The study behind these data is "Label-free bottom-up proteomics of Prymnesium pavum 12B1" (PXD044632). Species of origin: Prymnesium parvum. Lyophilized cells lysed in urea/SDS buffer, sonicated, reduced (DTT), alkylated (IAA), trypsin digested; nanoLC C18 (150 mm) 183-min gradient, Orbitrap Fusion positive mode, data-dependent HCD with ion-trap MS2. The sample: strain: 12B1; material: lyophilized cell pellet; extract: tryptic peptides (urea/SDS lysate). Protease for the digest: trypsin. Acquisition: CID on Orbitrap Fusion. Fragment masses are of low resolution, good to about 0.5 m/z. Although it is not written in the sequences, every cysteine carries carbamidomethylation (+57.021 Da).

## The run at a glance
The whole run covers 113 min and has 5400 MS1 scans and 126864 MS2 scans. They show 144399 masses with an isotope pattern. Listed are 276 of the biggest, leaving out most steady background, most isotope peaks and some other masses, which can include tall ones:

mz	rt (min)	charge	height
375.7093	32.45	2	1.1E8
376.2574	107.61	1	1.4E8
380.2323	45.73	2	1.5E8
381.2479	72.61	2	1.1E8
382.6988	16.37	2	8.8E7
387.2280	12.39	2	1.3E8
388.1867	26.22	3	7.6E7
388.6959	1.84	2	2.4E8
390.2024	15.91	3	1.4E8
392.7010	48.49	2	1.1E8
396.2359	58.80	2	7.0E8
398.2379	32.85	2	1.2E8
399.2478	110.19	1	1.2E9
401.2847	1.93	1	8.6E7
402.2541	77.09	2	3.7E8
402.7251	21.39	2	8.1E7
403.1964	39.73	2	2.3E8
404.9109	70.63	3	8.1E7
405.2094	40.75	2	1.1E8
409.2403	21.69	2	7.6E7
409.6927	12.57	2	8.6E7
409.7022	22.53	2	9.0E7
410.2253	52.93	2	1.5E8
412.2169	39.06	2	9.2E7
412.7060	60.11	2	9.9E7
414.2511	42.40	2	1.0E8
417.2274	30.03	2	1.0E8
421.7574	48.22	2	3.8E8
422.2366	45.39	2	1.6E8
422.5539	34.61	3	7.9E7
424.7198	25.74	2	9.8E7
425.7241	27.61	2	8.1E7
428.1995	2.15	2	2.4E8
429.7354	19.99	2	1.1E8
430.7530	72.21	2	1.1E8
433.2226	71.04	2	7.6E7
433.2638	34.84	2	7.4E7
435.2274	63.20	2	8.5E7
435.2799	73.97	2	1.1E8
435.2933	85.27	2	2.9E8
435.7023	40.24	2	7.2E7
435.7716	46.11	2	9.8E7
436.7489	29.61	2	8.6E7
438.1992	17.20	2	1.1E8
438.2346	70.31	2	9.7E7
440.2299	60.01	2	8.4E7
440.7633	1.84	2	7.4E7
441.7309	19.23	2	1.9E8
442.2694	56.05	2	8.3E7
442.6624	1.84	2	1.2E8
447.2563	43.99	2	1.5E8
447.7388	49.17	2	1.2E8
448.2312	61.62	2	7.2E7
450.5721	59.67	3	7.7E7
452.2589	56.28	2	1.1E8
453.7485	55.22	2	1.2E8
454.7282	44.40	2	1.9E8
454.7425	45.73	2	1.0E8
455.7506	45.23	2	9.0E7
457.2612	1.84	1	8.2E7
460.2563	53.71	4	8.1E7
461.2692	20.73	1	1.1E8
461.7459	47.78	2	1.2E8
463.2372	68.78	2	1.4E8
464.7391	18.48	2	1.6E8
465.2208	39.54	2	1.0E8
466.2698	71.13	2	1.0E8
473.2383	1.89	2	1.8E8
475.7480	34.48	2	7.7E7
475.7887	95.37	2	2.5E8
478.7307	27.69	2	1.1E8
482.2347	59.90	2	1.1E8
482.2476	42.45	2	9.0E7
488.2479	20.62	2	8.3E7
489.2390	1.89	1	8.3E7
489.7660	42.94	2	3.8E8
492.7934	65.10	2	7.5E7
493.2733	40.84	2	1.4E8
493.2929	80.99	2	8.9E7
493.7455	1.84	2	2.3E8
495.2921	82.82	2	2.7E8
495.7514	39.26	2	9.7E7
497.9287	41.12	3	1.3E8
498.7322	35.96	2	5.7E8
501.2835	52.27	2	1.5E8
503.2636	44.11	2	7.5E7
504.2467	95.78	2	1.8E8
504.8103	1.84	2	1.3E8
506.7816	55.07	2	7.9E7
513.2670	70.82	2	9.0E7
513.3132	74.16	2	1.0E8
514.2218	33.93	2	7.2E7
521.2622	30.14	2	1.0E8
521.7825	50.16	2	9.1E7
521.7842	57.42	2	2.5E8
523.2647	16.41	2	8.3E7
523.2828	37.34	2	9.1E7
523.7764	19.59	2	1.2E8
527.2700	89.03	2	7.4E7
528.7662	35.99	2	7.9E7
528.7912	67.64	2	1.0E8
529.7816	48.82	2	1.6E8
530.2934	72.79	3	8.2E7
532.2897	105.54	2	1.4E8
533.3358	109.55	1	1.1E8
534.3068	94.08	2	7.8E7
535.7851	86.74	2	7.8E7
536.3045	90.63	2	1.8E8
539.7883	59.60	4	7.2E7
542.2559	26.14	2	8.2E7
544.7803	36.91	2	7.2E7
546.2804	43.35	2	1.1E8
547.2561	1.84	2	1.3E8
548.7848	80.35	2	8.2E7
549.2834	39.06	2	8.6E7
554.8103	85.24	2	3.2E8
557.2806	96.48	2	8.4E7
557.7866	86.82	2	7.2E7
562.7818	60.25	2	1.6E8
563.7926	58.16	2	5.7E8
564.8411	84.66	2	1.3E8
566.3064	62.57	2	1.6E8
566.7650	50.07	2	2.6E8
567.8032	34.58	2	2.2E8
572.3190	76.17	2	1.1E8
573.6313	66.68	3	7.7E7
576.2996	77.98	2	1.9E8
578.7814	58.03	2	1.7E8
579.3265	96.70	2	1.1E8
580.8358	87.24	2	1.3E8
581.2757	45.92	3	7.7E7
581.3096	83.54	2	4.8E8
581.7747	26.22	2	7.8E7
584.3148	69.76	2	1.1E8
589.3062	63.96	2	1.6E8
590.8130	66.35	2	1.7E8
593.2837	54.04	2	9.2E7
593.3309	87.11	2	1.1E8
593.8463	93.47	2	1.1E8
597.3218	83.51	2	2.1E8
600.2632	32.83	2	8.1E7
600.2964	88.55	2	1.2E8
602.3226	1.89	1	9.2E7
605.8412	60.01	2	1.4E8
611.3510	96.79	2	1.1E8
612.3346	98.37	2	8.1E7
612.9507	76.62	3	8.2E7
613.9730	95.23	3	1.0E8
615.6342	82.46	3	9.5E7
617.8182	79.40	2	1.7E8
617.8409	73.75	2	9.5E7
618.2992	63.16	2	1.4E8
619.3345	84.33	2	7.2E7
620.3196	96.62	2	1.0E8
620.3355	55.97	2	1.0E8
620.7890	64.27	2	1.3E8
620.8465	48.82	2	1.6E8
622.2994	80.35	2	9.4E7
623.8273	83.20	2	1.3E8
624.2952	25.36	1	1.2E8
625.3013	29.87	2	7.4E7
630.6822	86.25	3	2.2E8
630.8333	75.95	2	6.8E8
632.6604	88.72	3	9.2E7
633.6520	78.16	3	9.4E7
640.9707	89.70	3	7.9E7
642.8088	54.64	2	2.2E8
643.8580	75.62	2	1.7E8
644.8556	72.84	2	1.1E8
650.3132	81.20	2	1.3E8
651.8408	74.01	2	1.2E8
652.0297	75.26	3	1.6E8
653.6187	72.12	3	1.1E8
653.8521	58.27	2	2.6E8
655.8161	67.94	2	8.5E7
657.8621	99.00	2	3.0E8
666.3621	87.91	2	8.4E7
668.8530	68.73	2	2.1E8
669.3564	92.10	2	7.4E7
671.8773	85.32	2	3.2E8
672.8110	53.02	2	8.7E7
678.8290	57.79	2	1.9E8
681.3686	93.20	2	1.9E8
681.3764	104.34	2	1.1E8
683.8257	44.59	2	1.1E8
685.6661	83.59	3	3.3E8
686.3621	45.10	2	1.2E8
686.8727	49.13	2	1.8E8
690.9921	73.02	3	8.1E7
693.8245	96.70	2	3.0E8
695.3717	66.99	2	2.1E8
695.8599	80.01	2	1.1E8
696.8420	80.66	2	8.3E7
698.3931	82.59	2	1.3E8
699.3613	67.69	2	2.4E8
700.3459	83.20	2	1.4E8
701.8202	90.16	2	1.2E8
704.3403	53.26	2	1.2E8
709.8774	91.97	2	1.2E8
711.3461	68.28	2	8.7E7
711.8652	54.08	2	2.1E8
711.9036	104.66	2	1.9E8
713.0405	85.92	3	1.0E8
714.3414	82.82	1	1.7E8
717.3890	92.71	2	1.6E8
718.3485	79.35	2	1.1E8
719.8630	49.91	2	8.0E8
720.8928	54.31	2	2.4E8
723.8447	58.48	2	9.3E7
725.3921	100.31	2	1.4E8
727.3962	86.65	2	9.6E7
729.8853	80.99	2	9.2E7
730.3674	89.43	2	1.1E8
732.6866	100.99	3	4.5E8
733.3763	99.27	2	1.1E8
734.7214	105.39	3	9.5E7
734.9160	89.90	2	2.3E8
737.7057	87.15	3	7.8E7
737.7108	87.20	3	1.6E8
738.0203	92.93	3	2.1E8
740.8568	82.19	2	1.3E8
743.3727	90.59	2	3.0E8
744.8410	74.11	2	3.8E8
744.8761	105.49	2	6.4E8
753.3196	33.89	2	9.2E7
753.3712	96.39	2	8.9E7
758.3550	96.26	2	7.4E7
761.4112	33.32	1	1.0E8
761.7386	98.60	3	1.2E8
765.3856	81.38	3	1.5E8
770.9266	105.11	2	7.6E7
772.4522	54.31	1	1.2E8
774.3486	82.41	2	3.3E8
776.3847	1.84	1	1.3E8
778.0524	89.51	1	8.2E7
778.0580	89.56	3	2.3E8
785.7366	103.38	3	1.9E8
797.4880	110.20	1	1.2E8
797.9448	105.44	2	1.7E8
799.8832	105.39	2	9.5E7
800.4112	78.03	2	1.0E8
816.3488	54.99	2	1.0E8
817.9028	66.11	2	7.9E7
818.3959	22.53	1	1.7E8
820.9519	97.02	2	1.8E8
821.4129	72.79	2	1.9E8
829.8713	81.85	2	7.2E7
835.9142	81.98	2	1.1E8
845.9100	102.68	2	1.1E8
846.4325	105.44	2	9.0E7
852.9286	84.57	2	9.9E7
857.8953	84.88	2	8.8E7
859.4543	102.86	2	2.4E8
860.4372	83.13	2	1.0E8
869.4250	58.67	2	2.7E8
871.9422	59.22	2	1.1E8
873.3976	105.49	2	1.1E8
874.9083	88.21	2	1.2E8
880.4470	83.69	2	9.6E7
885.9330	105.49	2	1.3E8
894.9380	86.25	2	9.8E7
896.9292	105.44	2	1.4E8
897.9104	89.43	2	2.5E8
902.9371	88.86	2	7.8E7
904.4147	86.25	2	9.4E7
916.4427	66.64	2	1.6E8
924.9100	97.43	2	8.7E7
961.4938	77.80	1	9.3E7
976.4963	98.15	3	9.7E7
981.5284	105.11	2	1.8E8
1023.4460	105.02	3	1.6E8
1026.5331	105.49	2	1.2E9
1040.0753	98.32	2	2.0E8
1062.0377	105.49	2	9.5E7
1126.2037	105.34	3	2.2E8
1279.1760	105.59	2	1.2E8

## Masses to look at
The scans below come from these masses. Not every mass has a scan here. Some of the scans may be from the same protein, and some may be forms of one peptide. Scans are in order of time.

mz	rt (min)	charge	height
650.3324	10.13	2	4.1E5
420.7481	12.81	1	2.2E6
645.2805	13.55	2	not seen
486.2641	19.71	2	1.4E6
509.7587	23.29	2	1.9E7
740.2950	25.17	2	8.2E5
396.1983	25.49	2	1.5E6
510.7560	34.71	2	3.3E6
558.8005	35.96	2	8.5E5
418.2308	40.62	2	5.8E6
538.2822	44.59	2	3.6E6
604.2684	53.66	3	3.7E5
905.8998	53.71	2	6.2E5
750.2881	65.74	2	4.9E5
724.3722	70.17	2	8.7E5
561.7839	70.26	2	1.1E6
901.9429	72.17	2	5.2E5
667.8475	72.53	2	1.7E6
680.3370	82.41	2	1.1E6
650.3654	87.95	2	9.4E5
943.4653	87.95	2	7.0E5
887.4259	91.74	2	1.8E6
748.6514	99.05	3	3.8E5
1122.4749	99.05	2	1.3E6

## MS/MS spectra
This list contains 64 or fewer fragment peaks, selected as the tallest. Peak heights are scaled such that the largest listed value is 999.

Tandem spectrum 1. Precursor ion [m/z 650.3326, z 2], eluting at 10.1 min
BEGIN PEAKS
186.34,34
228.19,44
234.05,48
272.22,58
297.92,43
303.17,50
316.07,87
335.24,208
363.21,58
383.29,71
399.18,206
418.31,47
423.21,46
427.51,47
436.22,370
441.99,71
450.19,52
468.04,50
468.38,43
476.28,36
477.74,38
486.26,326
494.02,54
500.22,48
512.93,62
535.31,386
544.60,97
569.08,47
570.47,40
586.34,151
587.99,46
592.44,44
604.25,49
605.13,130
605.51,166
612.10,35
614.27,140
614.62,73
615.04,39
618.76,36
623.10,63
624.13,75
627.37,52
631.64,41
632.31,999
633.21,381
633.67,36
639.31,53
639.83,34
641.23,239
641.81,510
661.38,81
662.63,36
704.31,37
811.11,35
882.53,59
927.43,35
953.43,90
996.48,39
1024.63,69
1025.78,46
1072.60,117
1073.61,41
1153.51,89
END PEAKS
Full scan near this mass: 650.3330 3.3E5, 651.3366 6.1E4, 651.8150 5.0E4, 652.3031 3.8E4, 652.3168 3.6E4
Interpretation: ARPAQDTAAAAEK (0.99)
Fragment ions: 641.81 is precursor-H2O^2+, 1072.60 is y11, 953.43 is b10, 1153.51 is b12, 661.38 is y7, 1024.63 is b11, 882.53 is b9, 639.31 is b6, 418.31 is y4, 1025.78 is b11 isotope, 228.19 is b2, 1073.61 is y11 isotope

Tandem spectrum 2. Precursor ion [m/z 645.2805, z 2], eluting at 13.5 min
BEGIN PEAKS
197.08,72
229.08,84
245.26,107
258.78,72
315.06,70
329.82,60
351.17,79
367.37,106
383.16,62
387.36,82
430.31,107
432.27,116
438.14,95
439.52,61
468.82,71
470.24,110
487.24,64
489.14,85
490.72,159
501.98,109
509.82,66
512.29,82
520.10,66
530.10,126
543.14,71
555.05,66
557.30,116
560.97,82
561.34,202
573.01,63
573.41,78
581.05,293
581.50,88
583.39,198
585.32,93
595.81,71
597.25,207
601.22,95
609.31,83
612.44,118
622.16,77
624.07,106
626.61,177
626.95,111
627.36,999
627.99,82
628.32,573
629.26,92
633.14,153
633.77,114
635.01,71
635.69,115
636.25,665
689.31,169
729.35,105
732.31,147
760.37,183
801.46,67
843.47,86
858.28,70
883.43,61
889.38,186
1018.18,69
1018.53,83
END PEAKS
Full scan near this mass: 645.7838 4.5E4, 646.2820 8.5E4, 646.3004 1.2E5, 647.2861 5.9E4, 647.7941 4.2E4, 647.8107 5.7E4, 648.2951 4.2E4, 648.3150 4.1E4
Interpretation: AAEEEAQEEQR (0.99)
Fragment ions: 636.25 is precursor-H2O^2+, 561.34 is y4, 889.38 is y7, 760.37 is y6, 689.31 is y5, 530.10 is b5, 432.27 is y3, 729.35 is b7, 601.22 is b6, 1018.53 is y8, 512.29 is b5-H2O, 858.28 is b8, 509.82 is y8^2+, 383.16 is b4-H2O

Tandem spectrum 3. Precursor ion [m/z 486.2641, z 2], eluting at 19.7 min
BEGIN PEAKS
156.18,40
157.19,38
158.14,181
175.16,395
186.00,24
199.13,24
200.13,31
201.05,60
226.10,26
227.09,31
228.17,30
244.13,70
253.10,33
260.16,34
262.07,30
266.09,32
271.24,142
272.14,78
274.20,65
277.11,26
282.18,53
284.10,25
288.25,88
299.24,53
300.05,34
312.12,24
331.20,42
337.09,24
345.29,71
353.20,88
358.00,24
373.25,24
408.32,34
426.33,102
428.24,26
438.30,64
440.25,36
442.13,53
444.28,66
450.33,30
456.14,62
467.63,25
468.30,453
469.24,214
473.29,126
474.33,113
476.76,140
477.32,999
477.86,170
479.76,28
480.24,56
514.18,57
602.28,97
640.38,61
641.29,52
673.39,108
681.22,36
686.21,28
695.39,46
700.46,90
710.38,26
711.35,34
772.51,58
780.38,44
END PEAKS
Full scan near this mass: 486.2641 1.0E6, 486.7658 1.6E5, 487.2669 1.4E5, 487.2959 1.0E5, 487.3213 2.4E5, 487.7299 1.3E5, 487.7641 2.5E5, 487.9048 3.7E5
Interpretation: QAVAEQAVR (0.95)
Fragment ions: 477.32 is precursor-H2O^2+, 175.16 is y1, 158.14 is y1-NH3, 271.24 is a3, 473.29 is y4, 673.39 is y6, 602.28 is y5, 353.20 is b4-NH3, 345.29 is y3, 274.20 is y2, 772.51 is y7, 282.18 is b3-NH3, 299.24 is b3, 780.38 is b8-NH3, 200.13 is b2

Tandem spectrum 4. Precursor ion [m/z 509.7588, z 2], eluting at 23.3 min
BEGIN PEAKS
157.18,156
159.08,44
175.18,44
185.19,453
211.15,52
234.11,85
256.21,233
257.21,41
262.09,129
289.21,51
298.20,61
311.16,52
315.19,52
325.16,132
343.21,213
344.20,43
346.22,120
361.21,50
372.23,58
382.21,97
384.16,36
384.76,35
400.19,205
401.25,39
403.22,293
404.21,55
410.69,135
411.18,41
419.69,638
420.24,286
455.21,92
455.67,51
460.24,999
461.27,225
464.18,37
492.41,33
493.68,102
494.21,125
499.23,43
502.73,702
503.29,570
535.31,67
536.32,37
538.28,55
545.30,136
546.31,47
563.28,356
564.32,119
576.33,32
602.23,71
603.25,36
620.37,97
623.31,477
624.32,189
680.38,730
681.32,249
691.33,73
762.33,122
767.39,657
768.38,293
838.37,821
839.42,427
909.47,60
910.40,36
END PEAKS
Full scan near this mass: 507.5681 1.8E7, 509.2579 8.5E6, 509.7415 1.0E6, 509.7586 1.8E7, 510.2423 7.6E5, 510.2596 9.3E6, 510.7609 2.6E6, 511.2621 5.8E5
Interpretation: VVAADDSVSR (0.60)
Fragment ions: 460.24 is y9^2+, 563.28 is y5, 343.21 is y3-H2O, 157.18 is y1-H2O, 545.30 is y5-H2O, 410.69 is y8^2+, 262.09 is y2, 564.32 is y5 isotope, 361.21 is y3, 175.18 is y1

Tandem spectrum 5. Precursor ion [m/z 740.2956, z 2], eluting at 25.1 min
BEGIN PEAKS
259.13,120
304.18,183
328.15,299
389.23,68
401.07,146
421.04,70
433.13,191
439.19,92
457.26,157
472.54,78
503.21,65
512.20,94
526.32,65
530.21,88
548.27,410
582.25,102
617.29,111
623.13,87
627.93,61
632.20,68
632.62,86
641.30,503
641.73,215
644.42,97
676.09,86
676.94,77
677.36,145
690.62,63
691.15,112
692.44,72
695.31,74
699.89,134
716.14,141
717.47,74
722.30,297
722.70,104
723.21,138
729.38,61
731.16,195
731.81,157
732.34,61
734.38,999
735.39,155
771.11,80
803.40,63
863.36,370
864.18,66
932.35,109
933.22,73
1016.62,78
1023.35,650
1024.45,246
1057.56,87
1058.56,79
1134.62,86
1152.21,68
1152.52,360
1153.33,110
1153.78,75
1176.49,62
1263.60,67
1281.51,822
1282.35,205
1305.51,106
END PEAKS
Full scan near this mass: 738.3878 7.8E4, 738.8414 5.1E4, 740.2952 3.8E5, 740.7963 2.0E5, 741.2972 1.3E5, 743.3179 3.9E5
Interpretation: VVEECEGEDEER (0.99)
Fragment ions: 734.38 is y6, 1281.51 is y10, 1023.35 is y8, 641.30 is y10^2+, 548.27 is y4, 863.36 is y7, 1152.52 is y9, 328.15 is b3, 1024.45 is y8 isotope, 1282.35 is y10 isotope, 731.16 is precursor-H2O^2+, 433.13 is y3, 304.18 is y2, 457.26 is b4, 735.39 is y6 isotope, 677.36 is y5, 691.15 is y11^2+, 617.29 is b5, 1153.33 is y9 isotope, 932.35 is b8, 1305.51 is b11, 512.20 is y8^2+, 439.19 is b4-H2O, 530.21 is y4-H2O, 933.22 is b8 isotope, 1263.60 is y10-H2O, 864.18 is y7 isotope, 503.21 is y8-H2O^2+, 803.40 is b7, 1176.49 is b10

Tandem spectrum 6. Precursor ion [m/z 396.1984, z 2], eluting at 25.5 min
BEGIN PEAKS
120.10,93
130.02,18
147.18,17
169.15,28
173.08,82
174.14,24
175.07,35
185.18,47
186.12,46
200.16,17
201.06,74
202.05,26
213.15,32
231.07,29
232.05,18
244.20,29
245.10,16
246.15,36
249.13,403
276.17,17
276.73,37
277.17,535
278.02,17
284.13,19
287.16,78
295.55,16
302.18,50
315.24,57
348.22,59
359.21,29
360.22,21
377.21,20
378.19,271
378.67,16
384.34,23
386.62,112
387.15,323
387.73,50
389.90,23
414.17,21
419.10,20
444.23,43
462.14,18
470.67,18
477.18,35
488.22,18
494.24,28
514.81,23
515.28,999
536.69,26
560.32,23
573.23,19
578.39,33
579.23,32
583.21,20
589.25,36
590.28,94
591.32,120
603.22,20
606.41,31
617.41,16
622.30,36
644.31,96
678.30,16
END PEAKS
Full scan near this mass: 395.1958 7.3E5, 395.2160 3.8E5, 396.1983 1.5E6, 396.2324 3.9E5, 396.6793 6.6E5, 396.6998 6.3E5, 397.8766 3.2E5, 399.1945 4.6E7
Interpretation: FEAEAPK (0.99)
Fragment ions: 515.28 is y5, 277.17 is b2, 249.13 is a2, 387.15 is precursor-H2O^2+, 644.31 is y6, 348.22 is b3, 315.24 is y3, 444.23 is y4, 477.18 is b4, 244.20 is y2

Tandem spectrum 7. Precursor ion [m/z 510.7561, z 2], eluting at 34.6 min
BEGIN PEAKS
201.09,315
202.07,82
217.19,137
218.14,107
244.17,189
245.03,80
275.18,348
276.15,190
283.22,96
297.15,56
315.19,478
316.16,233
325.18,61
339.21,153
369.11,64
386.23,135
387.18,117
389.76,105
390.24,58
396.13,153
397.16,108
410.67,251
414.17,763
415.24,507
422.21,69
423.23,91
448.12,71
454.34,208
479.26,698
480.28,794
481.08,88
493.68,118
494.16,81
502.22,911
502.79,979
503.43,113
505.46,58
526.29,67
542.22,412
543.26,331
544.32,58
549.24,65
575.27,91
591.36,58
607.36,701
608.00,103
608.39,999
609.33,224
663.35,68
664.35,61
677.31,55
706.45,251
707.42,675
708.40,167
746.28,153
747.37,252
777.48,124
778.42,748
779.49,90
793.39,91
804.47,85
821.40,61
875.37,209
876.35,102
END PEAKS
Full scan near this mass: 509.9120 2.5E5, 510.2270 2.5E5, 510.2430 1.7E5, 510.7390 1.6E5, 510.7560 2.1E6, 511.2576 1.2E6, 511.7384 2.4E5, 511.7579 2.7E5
Interpretation: GGEAVQGFGAK (0.99)
Fragment ions: 414.17 is b5, 607.36 is y6, 479.26 is y5, 315.19 is b4, 542.22 is b6, 275.18 is y3, 706.45 is y7, 244.17 is b3, 746.28 is b8, 396.13 is b5-H2O, 386.23 is a5, 777.48 is y8, 218.14 is y2, 422.21 is y4, 297.15 is b4-H2O

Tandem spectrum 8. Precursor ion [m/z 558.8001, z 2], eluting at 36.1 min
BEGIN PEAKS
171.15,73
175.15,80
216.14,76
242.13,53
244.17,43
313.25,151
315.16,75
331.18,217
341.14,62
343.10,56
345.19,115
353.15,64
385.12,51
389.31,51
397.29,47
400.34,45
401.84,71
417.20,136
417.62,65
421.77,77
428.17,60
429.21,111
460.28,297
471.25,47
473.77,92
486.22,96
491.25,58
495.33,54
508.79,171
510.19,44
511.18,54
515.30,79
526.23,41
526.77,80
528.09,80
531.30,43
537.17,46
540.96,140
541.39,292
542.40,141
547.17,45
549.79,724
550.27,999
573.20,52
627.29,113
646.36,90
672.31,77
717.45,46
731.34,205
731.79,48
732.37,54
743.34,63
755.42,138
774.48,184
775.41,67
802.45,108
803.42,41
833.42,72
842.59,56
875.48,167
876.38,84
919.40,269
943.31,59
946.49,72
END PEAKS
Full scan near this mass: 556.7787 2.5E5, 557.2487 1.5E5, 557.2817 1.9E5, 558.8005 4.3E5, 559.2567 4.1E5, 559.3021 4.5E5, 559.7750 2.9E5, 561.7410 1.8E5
Interpretation: VAATGADAATLR (0.99)
Fragment ions: 550.27 is precursor-H2O^2+, 460.28 is y4, 774.48 is y8, 875.48 is y9, 429.21 is y9-H2O^2+, 473.77 is y10^2+, 646.36 is y6, 876.38 is y9 isotope, 175.15 is y1, 171.15 is b2, 946.49 is y10, 775.41 is y8 isotope, 242.13 is b3, 389.31 is y3, 471.25 is b6, 717.45 is y7, 400.34 is b5, 531.30 is y5

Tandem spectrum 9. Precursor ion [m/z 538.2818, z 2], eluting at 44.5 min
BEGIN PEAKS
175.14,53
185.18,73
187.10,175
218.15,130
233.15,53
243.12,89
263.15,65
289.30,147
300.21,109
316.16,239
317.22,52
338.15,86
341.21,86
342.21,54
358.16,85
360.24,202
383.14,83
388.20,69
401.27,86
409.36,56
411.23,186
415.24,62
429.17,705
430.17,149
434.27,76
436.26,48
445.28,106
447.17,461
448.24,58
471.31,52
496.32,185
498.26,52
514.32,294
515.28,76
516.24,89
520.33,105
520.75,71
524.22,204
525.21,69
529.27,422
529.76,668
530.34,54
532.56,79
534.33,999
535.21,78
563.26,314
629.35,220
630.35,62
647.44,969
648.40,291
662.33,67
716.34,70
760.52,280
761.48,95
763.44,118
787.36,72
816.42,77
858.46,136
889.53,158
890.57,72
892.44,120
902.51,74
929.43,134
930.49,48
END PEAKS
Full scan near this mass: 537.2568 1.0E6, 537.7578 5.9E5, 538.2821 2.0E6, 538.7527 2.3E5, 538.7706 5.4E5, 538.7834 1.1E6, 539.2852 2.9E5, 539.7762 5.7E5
Interpretation: ADELLSSAAAK (0.99)
Fragment ions: 534.33 is y6, 647.44 is y7, 429.17 is b4, 447.17 is y5, 529.27 is precursor-H2O^2+, 514.32 is a5, 648.40 is y7 isotope, 760.52 is y8, 316.16 is b3, 629.35 is b6, 524.22 is b5-H2O, 360.24 is y4, 411.23 is b4-H2O, 187.10 is b2, 889.53 is y9, 430.17 is b4 isotope, 289.30 is y3, 858.46 is b9, 929.43 is b10, 218.15 is y2, 445.28 is y9^2+, 761.48 is y8 isotope, 401.27 is a4, 535.21 is y6 isotope, 787.36 is b8, 890.57 is y9 isotope, 716.34 is b7, 525.21 is b5-H2O isotope, 448.24 is y5 isotope, 930.49 is b10 isotope

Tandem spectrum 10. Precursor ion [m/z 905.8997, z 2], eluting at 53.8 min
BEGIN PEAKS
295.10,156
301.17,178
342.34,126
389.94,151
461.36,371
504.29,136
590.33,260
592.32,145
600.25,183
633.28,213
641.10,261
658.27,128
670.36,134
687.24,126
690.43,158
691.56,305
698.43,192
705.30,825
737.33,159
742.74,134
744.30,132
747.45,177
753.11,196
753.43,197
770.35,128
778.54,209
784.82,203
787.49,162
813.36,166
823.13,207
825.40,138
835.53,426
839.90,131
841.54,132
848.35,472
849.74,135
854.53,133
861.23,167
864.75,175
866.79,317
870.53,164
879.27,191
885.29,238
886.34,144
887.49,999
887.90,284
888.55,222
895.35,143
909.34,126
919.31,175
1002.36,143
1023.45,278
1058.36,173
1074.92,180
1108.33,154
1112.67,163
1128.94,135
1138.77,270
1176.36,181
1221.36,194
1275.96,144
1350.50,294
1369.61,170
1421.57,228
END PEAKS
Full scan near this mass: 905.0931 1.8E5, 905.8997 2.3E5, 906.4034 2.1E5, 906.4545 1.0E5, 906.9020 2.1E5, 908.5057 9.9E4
Interpretation: IEAQCADQAAYEASQR (0.99)
Fragment ions: 461.36 is y4, 1350.50 is b12, 1023.45 is y9, 590.33 is y5, 1421.57 is b13, 784.82 is y14^2+, 753.43 is y6, 1221.36 is b11, 1058.36 is b10, 1369.61 is y12, 389.94 is y3, 895.35 is y8, 770.35 is b7-H2O

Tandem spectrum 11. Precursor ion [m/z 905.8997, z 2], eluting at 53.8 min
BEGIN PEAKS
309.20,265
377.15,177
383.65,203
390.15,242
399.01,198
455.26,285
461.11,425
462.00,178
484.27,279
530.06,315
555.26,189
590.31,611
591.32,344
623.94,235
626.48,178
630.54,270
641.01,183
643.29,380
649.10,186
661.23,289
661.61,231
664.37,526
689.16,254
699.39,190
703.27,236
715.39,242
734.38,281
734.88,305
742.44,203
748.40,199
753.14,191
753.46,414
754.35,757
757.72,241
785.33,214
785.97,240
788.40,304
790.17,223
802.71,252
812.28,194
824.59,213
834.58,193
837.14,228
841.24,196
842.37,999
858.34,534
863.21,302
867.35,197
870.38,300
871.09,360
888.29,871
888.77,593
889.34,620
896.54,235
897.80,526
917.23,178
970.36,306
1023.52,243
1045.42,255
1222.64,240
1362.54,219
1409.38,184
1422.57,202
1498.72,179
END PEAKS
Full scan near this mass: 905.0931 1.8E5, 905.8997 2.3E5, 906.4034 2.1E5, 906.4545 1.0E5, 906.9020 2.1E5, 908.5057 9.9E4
Same precursor as scan 10 and at about the same time. The peaks in common include scan 10's y3, y4, y5, y6 and y9.
Interpretation: IEAQCADQAAYEASQR (0.90)
Fragment ions: 590.31 is y5, 897.80 is precursor-NH3^2+, 461.11 is y4, 753.46 is y6, 788.40 is b7, 1023.52 is y9, 390.15 is y3, 824.59 is y7, 462.00 is y4 isotope

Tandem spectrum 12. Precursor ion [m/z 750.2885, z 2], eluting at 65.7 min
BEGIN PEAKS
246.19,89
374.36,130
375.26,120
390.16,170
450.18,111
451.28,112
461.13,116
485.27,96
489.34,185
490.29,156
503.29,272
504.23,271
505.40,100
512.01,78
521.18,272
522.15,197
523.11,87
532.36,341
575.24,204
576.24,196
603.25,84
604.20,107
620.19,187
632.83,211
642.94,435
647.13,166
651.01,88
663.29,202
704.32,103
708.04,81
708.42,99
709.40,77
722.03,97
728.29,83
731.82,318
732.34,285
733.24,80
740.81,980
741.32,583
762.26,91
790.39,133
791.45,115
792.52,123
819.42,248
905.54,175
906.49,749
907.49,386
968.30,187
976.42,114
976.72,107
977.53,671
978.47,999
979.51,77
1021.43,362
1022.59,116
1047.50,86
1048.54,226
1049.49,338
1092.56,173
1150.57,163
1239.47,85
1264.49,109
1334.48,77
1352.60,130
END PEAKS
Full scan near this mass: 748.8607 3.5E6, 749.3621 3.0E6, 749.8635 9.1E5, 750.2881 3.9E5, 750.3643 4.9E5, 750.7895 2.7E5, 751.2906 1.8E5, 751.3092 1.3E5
Interpretation: EMFADSGDDPEMR (0.99)
Fragment ions: 740.81 is precursor-H2O^2+, 906.49 is y8, 907.49 is y8 isotope, 1021.43 is y9, 532.36 is y4, 819.42 is y7, 663.29 is b6-H2O, 968.30 is b9, 1092.56 is y10, 390.16 is b3-H2O, 1352.60 is y12-H2O, 1022.59 is y9 isotope, 451.28 is a4, 762.26 is y6, 1047.50 is b10-H2O, 1239.47 is y11

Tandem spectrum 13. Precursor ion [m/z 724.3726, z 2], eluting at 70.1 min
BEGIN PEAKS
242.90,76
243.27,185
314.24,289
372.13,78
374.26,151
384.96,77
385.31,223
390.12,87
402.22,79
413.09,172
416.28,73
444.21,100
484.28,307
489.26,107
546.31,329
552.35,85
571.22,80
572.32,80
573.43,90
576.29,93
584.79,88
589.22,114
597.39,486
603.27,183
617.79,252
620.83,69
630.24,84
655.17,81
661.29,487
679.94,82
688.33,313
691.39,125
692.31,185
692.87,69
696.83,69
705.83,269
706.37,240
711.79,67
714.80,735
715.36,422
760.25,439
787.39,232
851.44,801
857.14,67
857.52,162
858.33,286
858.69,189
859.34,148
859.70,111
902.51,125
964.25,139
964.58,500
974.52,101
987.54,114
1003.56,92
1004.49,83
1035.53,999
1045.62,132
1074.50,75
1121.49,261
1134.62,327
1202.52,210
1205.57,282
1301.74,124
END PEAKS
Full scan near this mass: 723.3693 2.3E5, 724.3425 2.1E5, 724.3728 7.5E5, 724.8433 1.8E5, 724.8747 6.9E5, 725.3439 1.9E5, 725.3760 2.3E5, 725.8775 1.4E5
Interpretation: LEAVALCDSSGVVK (0.99)
Fragment ions: 1035.53 is y10, 851.44 is y8, 964.58 is y9, 597.39 is b6, 715.36 is precursor-H2O^2+, 1134.62 is y11, 484.28 is b5, 314.24 is b3, 1205.57 is y12, 385.31 is a4 or y4-NH3, 1202.52 is b12, 243.27 is b2, 603.27 is y12^2+, 691.39 is y7, 1301.74 is b13, 489.26 is y5, 576.29 is y6, 402.22 is y4

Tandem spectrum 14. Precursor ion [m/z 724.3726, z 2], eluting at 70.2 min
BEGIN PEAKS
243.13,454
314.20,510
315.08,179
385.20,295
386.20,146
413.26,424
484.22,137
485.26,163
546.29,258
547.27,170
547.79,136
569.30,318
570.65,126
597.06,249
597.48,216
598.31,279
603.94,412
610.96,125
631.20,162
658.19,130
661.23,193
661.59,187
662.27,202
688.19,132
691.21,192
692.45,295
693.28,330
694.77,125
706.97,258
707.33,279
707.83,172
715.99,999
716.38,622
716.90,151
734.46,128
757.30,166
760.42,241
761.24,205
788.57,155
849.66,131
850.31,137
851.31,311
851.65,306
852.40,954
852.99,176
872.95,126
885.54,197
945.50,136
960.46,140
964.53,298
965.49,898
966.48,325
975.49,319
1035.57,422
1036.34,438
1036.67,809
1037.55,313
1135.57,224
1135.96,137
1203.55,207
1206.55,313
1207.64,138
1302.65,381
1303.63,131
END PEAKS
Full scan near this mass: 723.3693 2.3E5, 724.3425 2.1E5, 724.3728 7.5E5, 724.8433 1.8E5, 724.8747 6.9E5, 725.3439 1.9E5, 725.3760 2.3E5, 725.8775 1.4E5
The same precursor as scan 13 and at about the same time. The peaks in common include scan 13's b2, b3, b5, b6, y8, y9 and y10.
Interpretation: LEAVALCDSSGVVK (0.90)
Fragment ions: 314.20 is b3, 243.13 is b2, 413.26 is b4, 1035.57 is y10, 851.31 is y8, 964.53 is y9, 385.20 is a4 or y4-NH3, 597.48 is b6, 757.30 is b7, 484.22 is b5

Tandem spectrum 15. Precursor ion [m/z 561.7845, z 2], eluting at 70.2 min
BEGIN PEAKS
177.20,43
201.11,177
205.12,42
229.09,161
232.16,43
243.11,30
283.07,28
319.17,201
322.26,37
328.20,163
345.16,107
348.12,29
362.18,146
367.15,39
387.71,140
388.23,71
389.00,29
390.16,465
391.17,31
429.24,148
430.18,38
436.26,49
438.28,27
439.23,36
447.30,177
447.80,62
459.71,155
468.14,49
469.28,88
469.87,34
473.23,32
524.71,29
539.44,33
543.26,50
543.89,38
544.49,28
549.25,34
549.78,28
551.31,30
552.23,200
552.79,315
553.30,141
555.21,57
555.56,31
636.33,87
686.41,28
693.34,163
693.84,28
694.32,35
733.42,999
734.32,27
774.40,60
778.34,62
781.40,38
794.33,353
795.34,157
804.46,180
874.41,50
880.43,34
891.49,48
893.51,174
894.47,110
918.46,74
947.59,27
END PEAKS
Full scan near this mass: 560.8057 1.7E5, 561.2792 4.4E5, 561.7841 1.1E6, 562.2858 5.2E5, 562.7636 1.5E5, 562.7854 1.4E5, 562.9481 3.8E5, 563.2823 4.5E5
Interpretation: GFNAPYQLGR (0.99)
Fragment ions: 733.42 is y6, 390.16 is b4, 552.79 is precursor-H2O^2+, 319.17 is b3, 804.46 is y7, 328.20 is y3-NH3, 459.71 is y8^2+, 362.18 is a4, 345.16 is y3, 469.28 is b5-H2O, 636.33 is y5, 918.46 is y8, 778.34 is b7, 874.41 is b8-NH3, 891.49 is b8, 232.16 is y2, 205.12 is b2, 367.15 is y6^2+, 473.23 is y4, 391.17 is b4 isotope, 734.32 is y6 isotope

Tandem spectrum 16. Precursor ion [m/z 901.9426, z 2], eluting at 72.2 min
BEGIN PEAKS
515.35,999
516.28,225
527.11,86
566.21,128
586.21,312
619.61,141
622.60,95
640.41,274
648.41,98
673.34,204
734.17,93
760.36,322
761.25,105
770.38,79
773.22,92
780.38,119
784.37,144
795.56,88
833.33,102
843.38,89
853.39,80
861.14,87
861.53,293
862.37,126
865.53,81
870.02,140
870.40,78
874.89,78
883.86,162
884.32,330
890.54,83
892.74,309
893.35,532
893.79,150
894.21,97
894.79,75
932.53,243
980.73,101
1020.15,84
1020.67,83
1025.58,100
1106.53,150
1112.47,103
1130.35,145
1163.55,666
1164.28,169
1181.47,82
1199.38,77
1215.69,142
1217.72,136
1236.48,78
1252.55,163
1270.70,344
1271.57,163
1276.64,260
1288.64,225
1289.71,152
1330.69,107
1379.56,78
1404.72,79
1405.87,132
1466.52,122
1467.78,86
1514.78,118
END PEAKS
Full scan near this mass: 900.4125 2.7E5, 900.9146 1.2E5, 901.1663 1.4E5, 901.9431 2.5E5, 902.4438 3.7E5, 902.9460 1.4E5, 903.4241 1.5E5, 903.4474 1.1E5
Interpretation: VDLAGAIGSSATSSAPEGGR (0.99)
Fragment ions: 515.35 is y5, 1163.55 is y13, 893.35 is precursor-H2O^2+, 1270.70 is b15-H2O, 760.36 is y8, 586.21 is y6, 861.53 is y9, 640.41 is b7, 1276.64 is y14, 932.53 is y10, 1288.64 is b15, 516.28 is y5 isotope, 673.34 is y7, 1271.57 is b15-H2O isotope, 1289.71 is b15 isotope, 1106.53 is y12, 784.37 is b9, 1217.72 is b14, 862.37 is y9 isotope, 1514.78 is b17, 761.25 is y8 isotope, 1025.58 is b12-H2O, 853.39 is b10-H2O, 1404.72 is y16

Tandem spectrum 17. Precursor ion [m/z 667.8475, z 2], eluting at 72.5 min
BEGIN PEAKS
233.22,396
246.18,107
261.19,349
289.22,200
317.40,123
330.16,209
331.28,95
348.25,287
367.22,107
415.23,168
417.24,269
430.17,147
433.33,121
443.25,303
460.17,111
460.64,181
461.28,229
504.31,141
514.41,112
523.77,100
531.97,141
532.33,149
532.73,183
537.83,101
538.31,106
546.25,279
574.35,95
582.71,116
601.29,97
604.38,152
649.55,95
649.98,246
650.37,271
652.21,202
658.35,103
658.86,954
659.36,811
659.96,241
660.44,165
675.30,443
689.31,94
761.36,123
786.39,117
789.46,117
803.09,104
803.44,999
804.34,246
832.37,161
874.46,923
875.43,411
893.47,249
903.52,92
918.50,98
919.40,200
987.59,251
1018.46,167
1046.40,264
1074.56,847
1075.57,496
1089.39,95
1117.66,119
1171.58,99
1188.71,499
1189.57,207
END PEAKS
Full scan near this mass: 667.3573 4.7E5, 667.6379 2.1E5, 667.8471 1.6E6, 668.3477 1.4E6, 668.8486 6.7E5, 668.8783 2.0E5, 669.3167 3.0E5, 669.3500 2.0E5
Interpretation: LFSLAQEEQAAK (0.99)
Fragment ions: 803.44 is y7, 658.86 is precursor-H2O^2+, 874.46 is y8, 1074.56 is y10, 1188.71 is b11, 1075.57 is y10 isotope, 675.30 is y6, 875.43 is y8 isotope, 233.22 is a2, 261.19 is b2, 443.25 is b4-H2O, 348.25 is b3, 546.25 is y5, 417.24 is y4, 1046.40 is b9, 987.59 is y9, 804.34 is y7 isotope, 461.28 is b4, 330.16 is b3-H2O, 1189.57 is b11 isotope, 289.22 is y3, 532.33 is b5, 504.31 is a5, 433.33 is a4, 1117.66 is b10, 789.46 is b7, 786.39 is y7-NH3, 514.41 is b5-H2O, 658.35 is y6-NH3, 537.83 is y10^2+, 1171.58 is b11-NH3, 918.50 is b8

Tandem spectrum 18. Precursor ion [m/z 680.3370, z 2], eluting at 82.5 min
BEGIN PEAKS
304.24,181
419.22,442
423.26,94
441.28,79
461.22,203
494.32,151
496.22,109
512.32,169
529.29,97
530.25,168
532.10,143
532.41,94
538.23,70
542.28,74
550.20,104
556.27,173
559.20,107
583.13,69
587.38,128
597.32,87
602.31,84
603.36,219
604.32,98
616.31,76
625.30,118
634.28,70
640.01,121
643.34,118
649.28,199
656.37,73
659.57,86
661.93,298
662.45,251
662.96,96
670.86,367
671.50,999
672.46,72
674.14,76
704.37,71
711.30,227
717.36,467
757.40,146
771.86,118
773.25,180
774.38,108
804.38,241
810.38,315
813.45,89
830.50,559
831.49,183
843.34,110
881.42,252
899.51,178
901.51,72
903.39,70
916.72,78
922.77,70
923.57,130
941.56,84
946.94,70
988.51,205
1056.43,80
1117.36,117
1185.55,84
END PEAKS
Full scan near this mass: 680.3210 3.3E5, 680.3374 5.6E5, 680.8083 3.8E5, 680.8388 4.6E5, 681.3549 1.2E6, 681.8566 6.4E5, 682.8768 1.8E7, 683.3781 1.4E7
Interpretation: ELESALNALDER (0.99)
Fragment ions: 671.50 is precursor-H2O^2+, 830.50 is y7, 717.36 is y6, 419.22 is y3, 810.38 is b8-H2O, 603.36 is y5, 988.51 is y9, 831.49 is y7 isotope, 304.24 is y2, 512.32 is b5-H2O, 530.25 is b5, 757.40 is b7, 923.57 is b9-H2O, 643.34 is b6, 625.30 is b6-H2O, 604.32 is y5 isotope, 532.41 is y4, 813.45 is y7-NH3, 1185.55 is b11, 941.56 is b9, 1056.43 is b10, 441.28 is b4-H2O, 616.31 is y11^2+, 901.51 is y8

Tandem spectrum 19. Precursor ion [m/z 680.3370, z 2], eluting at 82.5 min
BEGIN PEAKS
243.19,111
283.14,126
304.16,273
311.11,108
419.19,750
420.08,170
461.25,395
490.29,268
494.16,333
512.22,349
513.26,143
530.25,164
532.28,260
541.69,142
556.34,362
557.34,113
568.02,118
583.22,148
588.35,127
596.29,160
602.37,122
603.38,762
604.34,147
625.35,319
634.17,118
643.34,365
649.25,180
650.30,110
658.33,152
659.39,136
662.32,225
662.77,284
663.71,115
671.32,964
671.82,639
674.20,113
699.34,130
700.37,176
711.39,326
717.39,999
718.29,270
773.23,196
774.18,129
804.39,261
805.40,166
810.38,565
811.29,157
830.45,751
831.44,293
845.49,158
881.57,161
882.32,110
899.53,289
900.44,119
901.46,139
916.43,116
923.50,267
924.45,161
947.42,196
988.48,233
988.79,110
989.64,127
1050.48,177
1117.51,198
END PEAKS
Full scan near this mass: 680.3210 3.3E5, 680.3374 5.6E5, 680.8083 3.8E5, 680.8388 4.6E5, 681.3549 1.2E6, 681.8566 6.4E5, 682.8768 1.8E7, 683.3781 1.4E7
Same precursor as scan 18 and at about the same time. The peaks in common include that scan's y2, y3, y4, y5, y6, y7, y8 and y9.
Interpretation: ELESALNALDER (0.99)
Fragment ions: 717.39 is y6, 671.32 is precursor-H2O^2+, 603.38 is y5, 830.45 is y7, 419.19 is y3, 810.38 is b8-H2O, 643.34 is b6, 512.22 is b5-H2O, 625.35 is b6-H2O, 831.44 is y7 isotope, 304.16 is y2, 718.29 is y6 isotope, 923.50 is b9-H2O, 532.28 is y4, 988.48 is y9, 1117.51 is y10, 700.37 is y6-NH3, 420.08 is y3 isotope, 530.25 is b5, 811.29 is b8-H2O isotope, 604.34 is y5 isotope, 513.26 is b5-H2O isotope, 901.46 is y8, 699.34 is y6-H2O, 243.19 is b2

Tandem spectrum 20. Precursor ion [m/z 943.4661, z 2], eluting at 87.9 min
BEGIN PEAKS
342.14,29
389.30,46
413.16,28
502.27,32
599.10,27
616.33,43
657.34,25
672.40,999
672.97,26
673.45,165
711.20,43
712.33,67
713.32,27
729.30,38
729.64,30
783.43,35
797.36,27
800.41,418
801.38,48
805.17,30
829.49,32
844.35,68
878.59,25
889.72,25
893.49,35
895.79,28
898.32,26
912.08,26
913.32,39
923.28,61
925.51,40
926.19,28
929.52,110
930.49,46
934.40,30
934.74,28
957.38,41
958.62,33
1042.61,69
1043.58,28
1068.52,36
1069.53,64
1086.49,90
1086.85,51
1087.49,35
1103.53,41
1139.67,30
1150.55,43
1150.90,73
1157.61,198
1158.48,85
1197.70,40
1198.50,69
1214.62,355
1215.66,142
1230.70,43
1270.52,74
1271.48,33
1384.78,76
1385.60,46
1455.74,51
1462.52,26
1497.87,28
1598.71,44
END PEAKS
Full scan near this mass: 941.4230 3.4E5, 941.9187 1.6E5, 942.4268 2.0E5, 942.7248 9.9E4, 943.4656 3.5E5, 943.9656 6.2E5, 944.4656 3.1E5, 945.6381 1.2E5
Interpretation: EVMAANLDLEQPGETLR (0.99)
Fragment ions: 672.40 is y6, 800.41 is y7, 1214.62 is b11, 1157.61 is y10, 1215.66 is b11 isotope, 929.52 is y8, 1086.49 is b10, 1158.48 is y10 isotope, 1384.78 is y12, 1042.61 is y9, 844.35 is b8, 712.33 is b7-NH3, 1069.53 is b10-NH3, 1455.74 is y13, 801.38 is y7 isotope, 1385.60 is y12 isotope, 930.49 is y8 isotope, 389.30 is y3, 1598.71 is b15, 616.33 is b6, 957.38 is b9, 729.30 is b7, 1068.52 is b10-H2O, 783.43 is y7-NH3, 829.49 is y15^2+, 502.27 is b5, 1139.67 is y10-H2O, 342.14 is b3-H2O, 413.16 is b4-H2O, 1043.58 is y9 isotope, 713.32 is b7-NH3 isotope

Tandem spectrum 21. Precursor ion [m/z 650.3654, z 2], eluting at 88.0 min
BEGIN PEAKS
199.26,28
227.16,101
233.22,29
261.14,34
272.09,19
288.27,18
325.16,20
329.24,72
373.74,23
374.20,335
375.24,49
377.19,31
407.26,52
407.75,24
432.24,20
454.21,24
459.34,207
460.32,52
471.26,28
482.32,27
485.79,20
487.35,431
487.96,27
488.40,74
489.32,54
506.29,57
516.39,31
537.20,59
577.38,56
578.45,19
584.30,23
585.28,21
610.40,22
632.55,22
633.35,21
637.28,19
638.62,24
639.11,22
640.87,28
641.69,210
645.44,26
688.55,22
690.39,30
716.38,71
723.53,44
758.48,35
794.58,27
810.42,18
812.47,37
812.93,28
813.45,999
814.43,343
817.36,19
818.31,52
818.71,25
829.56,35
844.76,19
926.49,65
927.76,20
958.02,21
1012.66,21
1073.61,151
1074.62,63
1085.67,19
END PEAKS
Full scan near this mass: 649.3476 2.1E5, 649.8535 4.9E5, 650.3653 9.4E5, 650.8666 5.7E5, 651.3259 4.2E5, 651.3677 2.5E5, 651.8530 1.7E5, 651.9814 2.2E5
Interpretation: ILFLPGPETNAK (0.85); else LLAALQLAESDR (0.10)
Fragment ions under the best match: 813.45 is y8, 487.35 is b4, 814.43 is y8 isotope, 374.20 is b3, 641.69 is precursor-H2O^2+, 459.34 is a4, 1073.61 is y10, 227.16 is b2, 716.38 is y7, 926.49 is y9, 1074.62 is y10 isotope, 407.26 is y8^2+, 375.24 is b3 isotope, 199.26 is a2, 584.30 is b5

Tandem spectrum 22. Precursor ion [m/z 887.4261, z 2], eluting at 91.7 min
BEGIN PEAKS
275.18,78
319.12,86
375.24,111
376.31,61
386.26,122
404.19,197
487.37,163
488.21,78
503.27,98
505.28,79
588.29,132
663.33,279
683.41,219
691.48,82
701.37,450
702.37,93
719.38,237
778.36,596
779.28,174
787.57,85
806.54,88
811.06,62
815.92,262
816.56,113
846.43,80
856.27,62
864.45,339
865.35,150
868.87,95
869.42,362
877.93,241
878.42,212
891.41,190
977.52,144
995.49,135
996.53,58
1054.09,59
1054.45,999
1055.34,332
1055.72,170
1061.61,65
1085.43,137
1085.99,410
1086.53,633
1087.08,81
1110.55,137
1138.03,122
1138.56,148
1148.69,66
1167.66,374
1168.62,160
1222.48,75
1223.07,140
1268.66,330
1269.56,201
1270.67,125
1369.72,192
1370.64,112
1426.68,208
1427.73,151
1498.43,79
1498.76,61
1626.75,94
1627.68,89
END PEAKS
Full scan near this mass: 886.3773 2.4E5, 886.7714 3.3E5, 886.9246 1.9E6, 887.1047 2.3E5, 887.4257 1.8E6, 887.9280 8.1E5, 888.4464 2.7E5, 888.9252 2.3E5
Interpretation: unknown

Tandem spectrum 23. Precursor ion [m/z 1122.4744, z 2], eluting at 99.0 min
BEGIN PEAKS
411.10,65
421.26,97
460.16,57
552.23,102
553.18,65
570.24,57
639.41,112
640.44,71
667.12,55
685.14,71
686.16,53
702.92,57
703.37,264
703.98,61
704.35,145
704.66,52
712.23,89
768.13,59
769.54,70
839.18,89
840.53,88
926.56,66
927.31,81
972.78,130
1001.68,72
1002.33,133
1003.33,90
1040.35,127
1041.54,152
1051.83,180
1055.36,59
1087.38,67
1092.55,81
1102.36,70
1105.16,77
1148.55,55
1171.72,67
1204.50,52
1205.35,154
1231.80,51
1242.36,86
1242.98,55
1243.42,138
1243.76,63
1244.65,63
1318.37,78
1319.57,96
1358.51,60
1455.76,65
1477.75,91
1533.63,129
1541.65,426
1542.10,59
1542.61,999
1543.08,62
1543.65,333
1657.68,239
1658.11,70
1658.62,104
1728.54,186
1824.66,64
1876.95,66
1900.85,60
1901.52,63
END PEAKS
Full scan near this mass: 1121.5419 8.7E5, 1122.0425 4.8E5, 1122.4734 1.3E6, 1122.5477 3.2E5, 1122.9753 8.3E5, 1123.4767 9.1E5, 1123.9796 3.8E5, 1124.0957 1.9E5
Interpretation: AATTGDADPSDAMNSAESMFVR (0.99)
Fragment ions: 1541.65 is y14, 703.37 is b8, 1051.83 is y20^2+, 1002.33 is b11, 1040.35 is y9, 639.41 is y5, 552.23 is y4, 421.26 is y3, 1003.33 is b11 isotope, 839.18 is y7, 1242.36 is y11, 1318.37 is b14, 685.14 is b8-H2O, 1171.72 is y10, 926.56 is y8, 1824.66 is y17-H2O, 768.13 is y6, 1055.36 is b12-H2O, 570.24 is b7-H2O, 1204.50 is b13

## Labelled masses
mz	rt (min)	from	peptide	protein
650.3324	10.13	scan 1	ARPAQDTAAAAEK	RRM domain-containing protein (A0AB34JX81)
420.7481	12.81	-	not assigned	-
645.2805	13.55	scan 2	AAEEEAQEEQR	WW domain-containing protein (A0AB34JIV3)
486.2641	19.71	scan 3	QAVAEQAVR	WW domain-containing protein (A0AB34JIV3)
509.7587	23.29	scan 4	VVAADDSVSR (uncertain)	Homoserine dehydrogenase (A0AB34K856), if the peptide is right
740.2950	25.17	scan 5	VVEECEGEDEER	Protein phosphatase (A0AB34IJP8)
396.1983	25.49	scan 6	FEAEAPK	Uncharacterized protein (A0AB34JFN8)
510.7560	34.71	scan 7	GGEAVQGFGAK	Uncharacterized protein (A0AB34JFN8)
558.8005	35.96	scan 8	VAATGADAATLR	WW domain-containing protein (A0AB34JIV3)
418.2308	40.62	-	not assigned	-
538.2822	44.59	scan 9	ADELLSSAAAK	Uncharacterized protein (A0AB34JFN8)
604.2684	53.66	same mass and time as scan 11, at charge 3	IEAQCADQAAYEASQR	Pre-mRNA processing factor 4 (PRP4)-like domain-containing protein (A0AB34JU43)
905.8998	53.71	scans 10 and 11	IEAQCADQAAYEASQR	Pre-mRNA processing factor 4 (PRP4)-like domain-containing protein (A0AB34JU43)
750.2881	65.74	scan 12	EMFADSGDDPEMR	Prokaryotic-type class I peptide chain release factors domain-containing protein (A0AB34IWN1)
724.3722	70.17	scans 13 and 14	LEAVALCDSSGVVK	Homoserine dehydrogenase (A0AB34K856)
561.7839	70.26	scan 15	GFNAPYQLGR	Protein phosphatase (A0AB34IJP8)
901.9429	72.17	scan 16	VDLAGAIGSSATSSAPEGGR	RRM domain-containing protein (A0AB34JX81)
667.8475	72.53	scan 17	LFSLAQEEQAAK	Prokaryotic-type class I peptide chain release factors domain-containing protein (A0AB34IWN1)
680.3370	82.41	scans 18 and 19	ELESALNALDER	Prokaryotic-type class I peptide chain release factors domain-containing protein (A0AB34IWN1)
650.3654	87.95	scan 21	ILFLPGPETNAK	-
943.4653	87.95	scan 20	EVMAANLDLEQPGETLR	Pre-mRNA processing factor 4 (PRP4)-like domain-containing protein (A0AB34JU43)
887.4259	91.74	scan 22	not assigned	-
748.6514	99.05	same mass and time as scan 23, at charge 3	AATTGDADPSDAMNSAESMFVR	Uncharacterized protein (A0AB34JFN8)
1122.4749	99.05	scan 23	AATTGDADPSDAMNSAESMFVR	Uncharacterized protein (A0AB34JFN8)

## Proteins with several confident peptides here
- Scans 1 and 16: 2 peptides of RRM domain-containing protein (AB1Y20_015026, A0AB34JX81). These scans cover residues 192-211 and 302-314 of its 400 residues.
- Scans 2, 3 and 8: 3 peptides of WW domain-containing protein (AB1Y20_021507, A0AB34JIV3). These scans cover residues 454-464, 623-631 and 821-832 of its 1065 residues.
- Scans 5 and 15: 2 peptides of Protein phosphatase (AB1Y20_011671, A0AB34IJP8). These scans cover residues 432-441 and 492-503 of its 592 residues.
- Scans 6, 7, 9 and 23: 4 peptides of Uncharacterized protein (AB1Y20_021944, A0AB34JFN8). These scans cover residues 75-103 and 148-169 of its 305 residues.
- Scans 10, 11 and 20: 2 peptides of Pre-mRNA processing factor 4 (PRP4)-like domain-containing protein (AB1Y20_019337, A0AB34JU43). These scans cover residues 100-116 and 184-199 of its 507 residues.
- Scans 12, 17, 18 and 19: 3 peptides of Prokaryotic-type class I peptide chain release factors domain-containing protein (AB1Y20_004506, A0AB34IWN1). These scans cover residues 117-129, 138-149 and 331-342 of its 413 residues.